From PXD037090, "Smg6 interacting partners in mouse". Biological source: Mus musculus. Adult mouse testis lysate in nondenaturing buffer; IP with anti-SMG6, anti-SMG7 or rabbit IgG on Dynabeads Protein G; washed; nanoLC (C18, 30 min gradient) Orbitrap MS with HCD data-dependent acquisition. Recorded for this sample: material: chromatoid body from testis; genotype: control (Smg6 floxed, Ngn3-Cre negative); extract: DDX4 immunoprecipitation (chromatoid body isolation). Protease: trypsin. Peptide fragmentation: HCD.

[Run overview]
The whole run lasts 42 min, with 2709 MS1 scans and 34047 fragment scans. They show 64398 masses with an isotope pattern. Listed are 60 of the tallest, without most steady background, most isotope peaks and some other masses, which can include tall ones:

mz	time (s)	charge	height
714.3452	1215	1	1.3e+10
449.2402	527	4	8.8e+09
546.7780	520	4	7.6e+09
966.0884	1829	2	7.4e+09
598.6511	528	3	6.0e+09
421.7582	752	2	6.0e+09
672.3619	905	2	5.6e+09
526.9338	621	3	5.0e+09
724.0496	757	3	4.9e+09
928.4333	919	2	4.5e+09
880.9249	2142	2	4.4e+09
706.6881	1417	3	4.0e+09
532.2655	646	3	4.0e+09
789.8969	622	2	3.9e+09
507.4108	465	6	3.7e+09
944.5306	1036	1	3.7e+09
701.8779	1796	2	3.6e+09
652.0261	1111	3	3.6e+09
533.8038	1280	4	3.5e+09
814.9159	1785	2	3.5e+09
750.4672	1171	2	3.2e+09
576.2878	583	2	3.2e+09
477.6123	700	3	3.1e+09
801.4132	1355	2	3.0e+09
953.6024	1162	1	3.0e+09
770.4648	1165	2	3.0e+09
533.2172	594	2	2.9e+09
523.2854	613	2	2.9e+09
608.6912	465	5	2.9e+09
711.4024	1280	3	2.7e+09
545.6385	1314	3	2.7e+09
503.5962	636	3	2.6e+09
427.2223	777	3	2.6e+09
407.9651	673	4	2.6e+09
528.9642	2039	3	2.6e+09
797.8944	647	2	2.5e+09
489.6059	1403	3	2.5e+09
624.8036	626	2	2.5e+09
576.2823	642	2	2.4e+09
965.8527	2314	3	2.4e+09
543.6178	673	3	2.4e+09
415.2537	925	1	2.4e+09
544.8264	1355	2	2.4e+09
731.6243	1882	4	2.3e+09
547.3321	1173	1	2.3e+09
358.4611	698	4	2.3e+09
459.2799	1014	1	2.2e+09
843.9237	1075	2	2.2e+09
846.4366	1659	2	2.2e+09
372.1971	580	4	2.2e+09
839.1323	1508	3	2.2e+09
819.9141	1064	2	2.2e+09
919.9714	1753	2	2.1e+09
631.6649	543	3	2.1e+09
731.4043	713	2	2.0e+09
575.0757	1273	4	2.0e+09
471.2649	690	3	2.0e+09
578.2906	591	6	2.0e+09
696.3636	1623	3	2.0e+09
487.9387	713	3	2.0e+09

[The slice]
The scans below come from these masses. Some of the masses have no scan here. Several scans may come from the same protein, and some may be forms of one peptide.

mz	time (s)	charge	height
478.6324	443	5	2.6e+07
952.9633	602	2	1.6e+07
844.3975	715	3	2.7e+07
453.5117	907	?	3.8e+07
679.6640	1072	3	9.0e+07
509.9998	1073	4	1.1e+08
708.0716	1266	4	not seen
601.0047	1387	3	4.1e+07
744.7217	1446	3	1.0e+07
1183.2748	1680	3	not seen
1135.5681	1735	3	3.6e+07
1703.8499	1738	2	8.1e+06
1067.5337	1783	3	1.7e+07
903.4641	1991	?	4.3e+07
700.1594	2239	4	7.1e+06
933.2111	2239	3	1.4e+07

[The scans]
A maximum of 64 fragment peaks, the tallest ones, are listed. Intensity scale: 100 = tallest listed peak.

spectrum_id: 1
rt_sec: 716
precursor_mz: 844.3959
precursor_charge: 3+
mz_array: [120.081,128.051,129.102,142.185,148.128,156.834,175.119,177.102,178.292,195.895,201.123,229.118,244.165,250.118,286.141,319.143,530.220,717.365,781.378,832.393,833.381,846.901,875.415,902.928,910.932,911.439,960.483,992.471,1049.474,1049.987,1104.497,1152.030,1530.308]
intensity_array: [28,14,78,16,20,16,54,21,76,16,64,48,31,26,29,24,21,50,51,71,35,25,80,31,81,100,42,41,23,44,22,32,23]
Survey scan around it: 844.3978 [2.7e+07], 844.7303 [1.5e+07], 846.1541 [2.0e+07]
Annotated peaks: imm. F = 120.081, y1 = 175.119, a2 = 201.123, b2 = 229.118, b3 = 286.141, b5-NH3 = 530.220, y7 = 717.365, y15(2+) = 781.378, y8 = 832.393, y16(2+) = 846.901, y17(2+) = 875.415, y18(2+) = 910.932, y18(2+)+i = 911.439, y9 = 960.483, y19(2+) = 992.471, y20(2+) = 1049.474
Putative peptide: VEGFNYAGMGNSTNKKDAQSNAAR as its M+1 isotope
Certainty: 65%
Next best: VEGFN(deam)YAGMGNSTNKKDAQSNAAR, 30%
Either deamidation, or the instrument picked a heavier isotope.

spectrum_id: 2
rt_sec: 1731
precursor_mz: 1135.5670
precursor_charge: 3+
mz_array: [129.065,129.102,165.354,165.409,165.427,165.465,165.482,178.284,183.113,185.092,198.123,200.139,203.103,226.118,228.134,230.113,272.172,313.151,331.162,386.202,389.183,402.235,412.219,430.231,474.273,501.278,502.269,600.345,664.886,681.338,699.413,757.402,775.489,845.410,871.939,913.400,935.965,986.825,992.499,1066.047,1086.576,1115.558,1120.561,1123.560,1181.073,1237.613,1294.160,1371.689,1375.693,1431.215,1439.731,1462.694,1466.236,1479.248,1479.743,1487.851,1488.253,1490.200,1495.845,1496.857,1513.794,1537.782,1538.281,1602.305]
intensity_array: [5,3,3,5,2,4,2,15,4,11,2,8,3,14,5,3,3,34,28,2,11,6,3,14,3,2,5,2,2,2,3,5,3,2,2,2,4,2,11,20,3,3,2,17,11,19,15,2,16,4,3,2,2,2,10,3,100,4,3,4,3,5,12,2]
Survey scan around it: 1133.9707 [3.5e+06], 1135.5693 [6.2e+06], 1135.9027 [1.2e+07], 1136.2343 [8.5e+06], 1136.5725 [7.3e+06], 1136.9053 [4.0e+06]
Annotated peaks: b2-H2O = 185.092, internal-PQ-CO = 198.123, internal-QV-CO = 200.139, b2 = 203.103, internal-PQ = 226.118, internal-QV = 228.134, internal-TQ = 230.113, y2 = 272.172, b3-H2O = 313.151, b3 = 331.162, internal-PQY = 389.183, a4 = 402.235, b4-H2O = 412.219, b4 = 430.231, y4 = 501.278, internal-PQYI = 502.269, y5 = 600.345, y6 = 699.413, y13(2+) = 757.402, y15(2+) = 871.939, y16(2+) = 935.965, y17(2+) = 992.499, y18(2+) = 1066.047, y9 = 1086.576, y19(2+) = 1123.560, y20(2+) = 1181.073, y21(2+) = 1237.613, y22(2+) = 1294.160, y23(2+) = 1375.693, y24-NH3(2+) = 1431.215, y24(2+) = 1439.731, y25-H2O(2+) = 1479.248, y25-NH3(2+) = 1479.743, y25(2+) = 1488.253, y13 = 1513.794, y26(2+) = 1537.782, y26(2+)+i = 1538.281
Putative peptide: TTQVPQYILDDFIQNDRAAEC(cam)NIVVTQPR
Certainty: 99%
Next best: none in contention

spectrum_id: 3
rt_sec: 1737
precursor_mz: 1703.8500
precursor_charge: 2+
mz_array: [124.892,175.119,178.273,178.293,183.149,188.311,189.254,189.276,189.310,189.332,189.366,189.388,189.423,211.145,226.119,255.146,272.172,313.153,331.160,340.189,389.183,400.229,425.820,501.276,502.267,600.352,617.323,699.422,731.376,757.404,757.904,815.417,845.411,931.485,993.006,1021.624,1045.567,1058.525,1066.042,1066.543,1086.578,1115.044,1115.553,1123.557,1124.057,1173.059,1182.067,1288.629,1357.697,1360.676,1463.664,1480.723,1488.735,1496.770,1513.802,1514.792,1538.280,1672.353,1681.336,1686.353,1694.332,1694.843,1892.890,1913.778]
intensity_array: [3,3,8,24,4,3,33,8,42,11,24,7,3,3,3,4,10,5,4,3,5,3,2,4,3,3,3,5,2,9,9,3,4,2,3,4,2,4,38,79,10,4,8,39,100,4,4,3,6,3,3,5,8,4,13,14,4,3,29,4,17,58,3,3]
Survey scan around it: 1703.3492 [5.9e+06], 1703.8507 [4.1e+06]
Annotated peaks: y1 = 175.119, internal-PQ = 226.119, y2-NH3 = 255.146, y2 = 272.172, b3-H2O = 313.153, b3 = 331.160, internal-PQY = 389.183, y3 = 400.229, y4 = 501.276, internal-PQYI = 502.267, y5 = 600.352, y6 = 699.422, b8 = 931.485, y17(2+) = 993.006, y18(2+) = 1066.543, y9 = 1086.578, y19-H2O(2+) = 1115.044, y19-NH3(2+) = 1115.553, y19(2+) = 1124.057, y20-NH3(2+) = 1173.059, y12 = 1357.697, y25(2+) = 1488.735, y13-NH3 = 1496.770, y13 = 1513.802, y13+i = 1514.792, y26(2+) = 1538.280, precursor-H2O(2+) = 1694.332, precursor-NH3(2+) = 1694.843, b16 = 1892.890
Putative peptide: TTQVPQYILDDFIQN(deam)DRAAEC(cam)NIVVTQPR as its M+1 isotope
Certainty: 35%
Next best: TTQVPQ(deam)YILDDFIQNDRAAEC(cam)NIVVTQPR as its M+1 isotope, 25%; TTQVPQYILDDFIQ(deam)NDRAAEC(cam)NIVVTQPR as its M+1 isotope, 20%; TTQVPQYILDDFIQNDRAAEC(cam)NIVVTQPR as its M+2 isotope, 5%
Either deamidation, or the instrument picked a heavier isotope.

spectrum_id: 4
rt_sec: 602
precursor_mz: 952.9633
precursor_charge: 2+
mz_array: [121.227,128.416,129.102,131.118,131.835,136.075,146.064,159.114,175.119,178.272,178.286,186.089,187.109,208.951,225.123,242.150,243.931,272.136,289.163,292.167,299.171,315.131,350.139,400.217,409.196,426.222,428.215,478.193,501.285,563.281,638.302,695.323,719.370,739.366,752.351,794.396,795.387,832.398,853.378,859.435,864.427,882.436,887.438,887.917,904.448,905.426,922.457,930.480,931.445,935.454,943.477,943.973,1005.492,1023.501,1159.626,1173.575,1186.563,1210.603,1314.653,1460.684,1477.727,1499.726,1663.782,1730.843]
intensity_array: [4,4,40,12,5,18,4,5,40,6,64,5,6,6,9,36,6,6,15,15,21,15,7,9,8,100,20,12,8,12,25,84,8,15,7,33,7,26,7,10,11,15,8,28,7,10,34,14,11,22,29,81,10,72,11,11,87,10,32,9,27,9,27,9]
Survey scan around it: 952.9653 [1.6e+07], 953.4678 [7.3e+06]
Annotated peaks: imm. Y = 136.075, y1 = 175.119, internal-QG = 186.089, b2-NH3 = 225.123, b2 = 242.150, y2-NH3 = 272.136, y2 = 289.163, internal-YK = 292.167, b3 = 299.171, internal-QGE = 315.131, a4 = 400.217, y3-NH3 = 409.196, y3 = 426.222, b4 = 428.215, internal-QGEY = 478.193, y5 = 638.302, y6 = 695.323, b6 = 719.370, y12(2+) = 739.366, y7 = 794.396, y14(2+) = 832.398, b7-H2O = 864.427, b7 = 882.436, y15-NH3(2+) = 887.917, y8-H2O = 904.448, y8-NH3 = 905.426, y8 = 922.457, precursor-H2O(2+) = 943.973, y9-H2O = 1005.492, y9 = 1023.501, y10 = 1186.563, b10 = 1210.603, y11 = 1314.653, y12-NH3 = 1460.684, y12 = 1477.727, y14 = 1663.782, b15 = 1730.843
Putative peptide: IQGEYKYTQVGPDHNR
Certainty: 99%
Next best: none in contention

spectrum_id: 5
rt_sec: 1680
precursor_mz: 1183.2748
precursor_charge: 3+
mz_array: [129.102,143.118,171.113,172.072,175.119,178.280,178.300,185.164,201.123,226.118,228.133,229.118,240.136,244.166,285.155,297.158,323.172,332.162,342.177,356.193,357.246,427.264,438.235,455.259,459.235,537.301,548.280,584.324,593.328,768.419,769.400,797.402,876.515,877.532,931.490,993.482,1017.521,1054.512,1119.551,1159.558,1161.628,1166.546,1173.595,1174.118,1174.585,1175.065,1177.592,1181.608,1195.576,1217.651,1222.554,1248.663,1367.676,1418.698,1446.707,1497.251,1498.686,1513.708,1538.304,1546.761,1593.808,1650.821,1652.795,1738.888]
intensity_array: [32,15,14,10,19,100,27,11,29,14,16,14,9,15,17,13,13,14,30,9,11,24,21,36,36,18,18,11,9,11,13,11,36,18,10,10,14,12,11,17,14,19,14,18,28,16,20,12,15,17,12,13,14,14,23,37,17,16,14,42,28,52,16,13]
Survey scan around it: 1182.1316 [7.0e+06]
Annotated peaks: -
Putative peptide: none found

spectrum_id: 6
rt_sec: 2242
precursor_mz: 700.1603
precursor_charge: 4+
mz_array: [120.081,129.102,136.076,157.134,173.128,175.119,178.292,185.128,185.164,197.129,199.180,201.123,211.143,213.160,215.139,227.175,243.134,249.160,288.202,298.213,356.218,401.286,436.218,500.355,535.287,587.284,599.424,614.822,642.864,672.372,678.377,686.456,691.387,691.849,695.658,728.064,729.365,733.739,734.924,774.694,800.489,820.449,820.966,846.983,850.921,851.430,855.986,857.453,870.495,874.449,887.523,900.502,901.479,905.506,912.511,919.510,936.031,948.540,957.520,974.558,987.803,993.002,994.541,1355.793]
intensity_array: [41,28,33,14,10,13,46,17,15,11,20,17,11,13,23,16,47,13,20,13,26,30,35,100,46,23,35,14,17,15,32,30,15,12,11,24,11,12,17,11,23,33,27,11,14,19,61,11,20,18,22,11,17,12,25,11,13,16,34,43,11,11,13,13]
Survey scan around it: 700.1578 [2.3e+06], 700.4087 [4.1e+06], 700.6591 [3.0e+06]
Annotated peaks: imm. F = 120.081, internal-AI-CO = 157.134, internal-IS-CO = 173.128, y1 = 175.119, internal-AI = 185.128, internal-VI-CO = 185.164, internal-PV = 197.129, internal-LL-CO = 199.180, internal-IS = 201.123, internal-LP = 211.143, internal-VI = 213.160, a2 = 215.139, internal-LL = 227.175, b2 = 243.134, y2 = 288.202, b3 = 356.218, y3 = 401.286, y4 = 500.355, y5 = 599.424, b11(2+) = 642.864, y6 = 686.456, precursor-H2O(4+) = 695.658, b20(3+) = 733.739, b15-H2O(2+) = 846.983, b15(2+) = 855.986, y8-NH3 = 870.495, y8 = 887.523, y9 = 974.558
Putative peptide: ELLPVKKFEAEILEAISSNSVVIIR
Certainty: 99%
Next best: none in contention

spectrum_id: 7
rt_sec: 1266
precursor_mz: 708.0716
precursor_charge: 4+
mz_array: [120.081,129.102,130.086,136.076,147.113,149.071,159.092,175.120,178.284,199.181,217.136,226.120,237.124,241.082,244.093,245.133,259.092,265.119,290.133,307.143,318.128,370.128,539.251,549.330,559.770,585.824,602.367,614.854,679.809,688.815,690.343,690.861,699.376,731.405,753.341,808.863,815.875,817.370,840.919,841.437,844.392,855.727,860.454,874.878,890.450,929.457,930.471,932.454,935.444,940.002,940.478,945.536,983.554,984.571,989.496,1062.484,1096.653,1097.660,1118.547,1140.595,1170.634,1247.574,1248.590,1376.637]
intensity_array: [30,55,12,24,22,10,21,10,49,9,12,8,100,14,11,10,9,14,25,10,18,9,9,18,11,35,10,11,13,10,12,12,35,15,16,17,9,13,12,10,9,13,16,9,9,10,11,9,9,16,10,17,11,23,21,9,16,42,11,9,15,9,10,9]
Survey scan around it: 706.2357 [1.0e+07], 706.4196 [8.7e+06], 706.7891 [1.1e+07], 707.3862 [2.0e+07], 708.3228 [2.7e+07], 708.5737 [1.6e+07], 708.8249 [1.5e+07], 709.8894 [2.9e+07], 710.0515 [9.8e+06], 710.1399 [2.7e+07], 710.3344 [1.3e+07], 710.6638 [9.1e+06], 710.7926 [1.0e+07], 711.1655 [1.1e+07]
Annotated peaks: imm. F = 120.081, y1-H2O = 129.102, y1-NH3 = 130.086, imm. Y = 136.076, y1 = 147.113, a2 = 237.124, b2 = 265.119, y9(2+) = 559.770, y5 = 602.367, y11-H2O(2+) = 679.809, y11(2+) = 688.815, y6 = 731.405, y12(2+) = 753.341, y13-NH3(2+) = 808.863, y13(2+) = 817.370, y21(3+) = 855.727, y7 = 860.454, b8 = 935.444, y8 = 989.496, y9 = 1118.547, y10 = 1247.574, y11 = 1376.637
Putative peptide: TYDQAKDLFNQEEEEEEEEIRGK
Certainty: 99%
Next best: none in contention

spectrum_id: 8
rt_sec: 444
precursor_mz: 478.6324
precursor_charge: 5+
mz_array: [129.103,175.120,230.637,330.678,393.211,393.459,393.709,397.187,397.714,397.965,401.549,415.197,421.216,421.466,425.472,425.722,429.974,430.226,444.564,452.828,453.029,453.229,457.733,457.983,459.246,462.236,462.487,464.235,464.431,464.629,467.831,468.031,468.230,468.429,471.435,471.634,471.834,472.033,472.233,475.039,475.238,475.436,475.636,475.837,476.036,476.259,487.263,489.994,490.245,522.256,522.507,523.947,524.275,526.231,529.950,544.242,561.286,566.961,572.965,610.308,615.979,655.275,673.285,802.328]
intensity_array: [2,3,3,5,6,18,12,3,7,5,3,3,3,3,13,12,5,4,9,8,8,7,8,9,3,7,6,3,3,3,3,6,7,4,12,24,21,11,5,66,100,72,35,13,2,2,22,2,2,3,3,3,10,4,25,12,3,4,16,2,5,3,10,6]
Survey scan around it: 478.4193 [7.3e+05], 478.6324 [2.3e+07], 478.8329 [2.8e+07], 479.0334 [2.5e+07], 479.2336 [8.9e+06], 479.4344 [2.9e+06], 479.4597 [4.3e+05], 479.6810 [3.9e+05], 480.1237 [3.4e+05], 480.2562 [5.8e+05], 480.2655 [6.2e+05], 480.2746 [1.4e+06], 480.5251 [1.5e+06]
Annotated peaks: -
Putative peptide: not identified

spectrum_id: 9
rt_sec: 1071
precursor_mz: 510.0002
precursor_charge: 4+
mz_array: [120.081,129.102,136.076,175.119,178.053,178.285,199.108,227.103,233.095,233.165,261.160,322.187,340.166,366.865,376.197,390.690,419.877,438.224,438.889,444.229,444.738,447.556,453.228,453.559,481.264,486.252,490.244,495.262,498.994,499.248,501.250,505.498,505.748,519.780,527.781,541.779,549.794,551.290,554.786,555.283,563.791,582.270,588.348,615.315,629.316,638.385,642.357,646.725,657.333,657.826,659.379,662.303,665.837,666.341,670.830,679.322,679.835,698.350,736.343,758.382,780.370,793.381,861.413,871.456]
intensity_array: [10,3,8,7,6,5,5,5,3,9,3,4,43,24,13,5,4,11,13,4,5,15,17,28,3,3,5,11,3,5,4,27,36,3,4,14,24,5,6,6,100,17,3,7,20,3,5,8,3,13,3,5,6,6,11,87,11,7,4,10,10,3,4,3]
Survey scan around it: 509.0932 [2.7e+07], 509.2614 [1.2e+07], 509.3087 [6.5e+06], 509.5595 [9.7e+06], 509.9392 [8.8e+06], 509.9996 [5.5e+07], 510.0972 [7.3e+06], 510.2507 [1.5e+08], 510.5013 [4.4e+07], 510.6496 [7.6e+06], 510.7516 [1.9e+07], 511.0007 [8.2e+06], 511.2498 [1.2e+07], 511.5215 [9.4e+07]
Annotated peaks: imm. F = 120.081, y1 = 175.119, internal-TP = 199.108, internal-PE = 227.103, internal-MT = 233.095, y2 = 322.187, y5(2+) = 340.166, b9(3+) = 376.197, y6(2+) = 390.690, b10(3+) = 419.877, b7(2+) = 444.738, y3 = 453.228, b11(3+) = 453.559, b8-H2O(2+) = 486.252, b4 = 490.244, b8(2+) = 495.262, precursor-H2O(4+) = 505.498, precursor-NH3(4+) = 505.748, b9-H2O(2+) = 554.786, b9-NH3(2+) = 555.283, b9(2+) = 563.791, y4 = 582.270, b10(2+) = 629.316, y5-NH3 = 662.303, b11-H2O(2+) = 670.830, y5 = 679.322, b11(2+) = 679.835, y6 = 780.370
Putative peptide: ARFDRLETHMTPEMFR
Certainty: 99%
Next best: none in contention

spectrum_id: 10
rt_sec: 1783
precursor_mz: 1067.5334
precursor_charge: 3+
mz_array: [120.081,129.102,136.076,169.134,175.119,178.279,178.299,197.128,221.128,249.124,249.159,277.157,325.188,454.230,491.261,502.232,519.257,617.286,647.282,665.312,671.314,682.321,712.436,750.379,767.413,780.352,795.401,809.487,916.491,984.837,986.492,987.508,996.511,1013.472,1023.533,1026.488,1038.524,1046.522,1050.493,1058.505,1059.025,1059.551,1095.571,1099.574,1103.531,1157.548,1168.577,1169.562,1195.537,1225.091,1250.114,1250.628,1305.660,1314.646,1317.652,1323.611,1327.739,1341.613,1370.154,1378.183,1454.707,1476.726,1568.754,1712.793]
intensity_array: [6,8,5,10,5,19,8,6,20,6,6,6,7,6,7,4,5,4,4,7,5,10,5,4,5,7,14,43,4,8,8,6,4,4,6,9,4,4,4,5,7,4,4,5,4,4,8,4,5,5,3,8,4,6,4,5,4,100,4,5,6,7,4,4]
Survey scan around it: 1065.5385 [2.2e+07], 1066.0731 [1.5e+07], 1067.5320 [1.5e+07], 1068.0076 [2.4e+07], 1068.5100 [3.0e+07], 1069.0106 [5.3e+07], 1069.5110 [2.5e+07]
Annotated peaks: imm. F = 120.081, y1-H2O = 129.102, imm. Y = 136.076, a2 = 221.128, b2 = 249.124, internal-PVQ = 325.188, internal-PVQE = 454.230, y6 = 712.436, y7 = 809.487, y15(2+) = 916.491, y17(2+) = 1038.524, y19(2+) = 1168.577, y20(2+) = 1250.114, y21-H2O(2+) = 1305.660, y21(2+) = 1314.646, y22-NH3(2+) = 1370.154, b24-H2O(2+) = 1454.707, y24(2+) = 1476.726
Putative peptide: TFPVQEYFLEDC(cam)IQ(deam)MTQFIPPPKDKK
Certainty: 40%
Next best: TFPVQEYFLEDC(cam)IQMTQ(deam)FIPPPKDKK, 30%; another sequence or form, 30%

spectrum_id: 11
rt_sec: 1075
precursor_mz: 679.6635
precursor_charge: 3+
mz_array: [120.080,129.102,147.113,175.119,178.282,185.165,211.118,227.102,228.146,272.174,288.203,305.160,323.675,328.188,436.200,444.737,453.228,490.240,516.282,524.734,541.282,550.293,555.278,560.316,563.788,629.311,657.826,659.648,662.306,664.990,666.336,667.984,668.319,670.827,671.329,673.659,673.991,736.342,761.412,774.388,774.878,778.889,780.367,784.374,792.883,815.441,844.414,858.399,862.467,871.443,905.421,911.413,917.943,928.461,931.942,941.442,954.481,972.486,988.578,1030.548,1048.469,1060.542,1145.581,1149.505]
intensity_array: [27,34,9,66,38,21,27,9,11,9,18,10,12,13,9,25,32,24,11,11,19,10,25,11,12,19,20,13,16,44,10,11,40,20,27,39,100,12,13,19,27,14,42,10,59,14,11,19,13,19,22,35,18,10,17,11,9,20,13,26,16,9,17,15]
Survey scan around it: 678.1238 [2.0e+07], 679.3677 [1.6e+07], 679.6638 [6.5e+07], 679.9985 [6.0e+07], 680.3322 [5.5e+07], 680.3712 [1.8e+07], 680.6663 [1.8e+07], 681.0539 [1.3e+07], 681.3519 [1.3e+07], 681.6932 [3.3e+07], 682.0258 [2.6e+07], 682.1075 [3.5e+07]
The same neutral mass as scan 9, in a different charge state and at about the same time. Recurring here: scan 9's b4, b7(2+), b9(2+), b10(2+), y1, y3 and y6.
Annotated peaks: imm. F = 120.080, y1 = 175.119, b2-NH3 = 211.118, internal-PE = 227.102, b2 = 228.146, y2-NH3 = 305.160, b5(2+) = 323.675, y3-NH3 = 436.200, b7(2+) = 444.737, y3 = 453.228, b4 = 490.240, y8(2+) = 524.734, b9-NH3(2+) = 555.278, b9(2+) = 563.788, b10(2+) = 629.311, b11-H2O(2+) = 670.827, b11-NH3(2+) = 671.329, precursor-H2O(3+) = 673.659, precursor-NH3(3+) = 673.991, y6 = 780.367, b13-NH3(2+) = 784.374, b13(2+) = 792.883, b14(2+) = 858.399, b7-NH3 = 871.443, y14(2+) = 905.421, y7 = 911.413, b15(2+) = 931.942, b8-NH3 = 972.486, y8 = 1048.469, y9 = 1149.505
Putative peptide: ARFDRLETHMTPEMFR
Certainty: 99%
Next best: none in contention
Probable second peptide in the scan: VIDPATATSVDLR [z=2] - y2 = 288.203, b3 = 328.188, y7 = 761.412, y8 = 862.467, y10 = 1030.548, y11 = 1145.581

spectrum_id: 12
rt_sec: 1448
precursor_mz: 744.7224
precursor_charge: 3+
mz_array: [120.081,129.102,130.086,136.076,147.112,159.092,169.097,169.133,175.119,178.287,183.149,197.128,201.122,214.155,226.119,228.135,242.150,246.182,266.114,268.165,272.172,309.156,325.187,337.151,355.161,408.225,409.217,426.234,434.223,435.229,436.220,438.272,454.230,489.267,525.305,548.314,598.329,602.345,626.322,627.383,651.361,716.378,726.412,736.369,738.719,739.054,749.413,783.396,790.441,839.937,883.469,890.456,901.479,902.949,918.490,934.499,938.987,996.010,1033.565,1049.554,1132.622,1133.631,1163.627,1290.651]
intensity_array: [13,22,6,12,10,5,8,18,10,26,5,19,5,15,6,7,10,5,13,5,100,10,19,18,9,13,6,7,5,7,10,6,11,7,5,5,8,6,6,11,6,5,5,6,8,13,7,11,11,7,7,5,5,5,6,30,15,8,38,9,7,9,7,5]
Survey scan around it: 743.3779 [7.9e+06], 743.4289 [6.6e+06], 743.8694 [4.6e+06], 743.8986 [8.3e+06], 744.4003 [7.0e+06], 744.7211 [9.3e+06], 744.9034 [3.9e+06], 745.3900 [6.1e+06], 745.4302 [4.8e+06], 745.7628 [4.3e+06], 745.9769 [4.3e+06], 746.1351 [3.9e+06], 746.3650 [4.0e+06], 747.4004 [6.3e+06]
Annotated peaks: imm. F = 120.081, y1-H2O = 129.102, y1-NH3 = 130.086, y1 = 147.112, y2-NH3 = 201.122, a2 = 214.155, b2 = 242.150, internal-INP = 325.187, internal-INPT = 426.234, b4-NH3 = 436.220, y9(2+) = 525.305, precursor-H2O(3+) = 738.719, precursor-NH3(3+) = 739.054, y14(2+) = 783.396, y15(2+) = 839.937, y16(2+) = 890.456, y17(2+) = 938.987, y18(2+) = 996.010
Putative peptide: QINPTLGSQEDFKDLLQSAK
Certainty: 90%
Next best: none in contention

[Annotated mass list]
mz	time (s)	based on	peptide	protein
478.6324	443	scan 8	not assigned	-
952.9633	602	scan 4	IQGEYKYTQVGPDHNR	Dhx9
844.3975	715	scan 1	VEGFNYAGMGNSTNKKDAQSNAAR as its M+1 isotope (uncertain)	Dhx9
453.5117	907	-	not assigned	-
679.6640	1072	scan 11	ARFDRLETHMTPEMFR	Dhx9
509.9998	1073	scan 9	ARFDRLETHMTPEMFR	Dhx9
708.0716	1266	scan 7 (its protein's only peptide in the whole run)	TYDQAKDLFNQEEEEEEEEIRGK	Ak7 (rests on one peptide)
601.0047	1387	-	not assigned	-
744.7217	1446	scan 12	QINPTLGSQEDFKDLLQSAK	Slc3a2
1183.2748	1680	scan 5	not assigned	-
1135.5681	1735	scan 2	TTQVPQYILDDFIQNDRAAEC(cam)NIVVTQPR	Dhx9
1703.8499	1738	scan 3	TTQVPQYILDDFIQN(deam)DRAAEC(cam)NIVVTQPR as its M+1 isotope (uncertain)	Dhx9
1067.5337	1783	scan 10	TFPVQEYFLEDC(cam)IQ(deam)MTQFIPPPKDKK (only a guess)	Dhx9, if the peptide is right
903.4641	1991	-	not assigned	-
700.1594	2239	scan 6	ELLPVKKFEAEILEAISSNSVVIIR	Dhx9
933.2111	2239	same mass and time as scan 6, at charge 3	ELLPVKKFEAEILEAISSNSVVIIR	Dhx9

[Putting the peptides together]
- Scans 1, 2, 3, 4, 6, 9 and 11: 5 peptides of ATP-dependent RNA helicase A (Dhx9, O70133). These scans cover residues 40-63, 196-211, 388-412, 420-448 and 782-797 of its 1380 residues. Scan 10 may belong here too.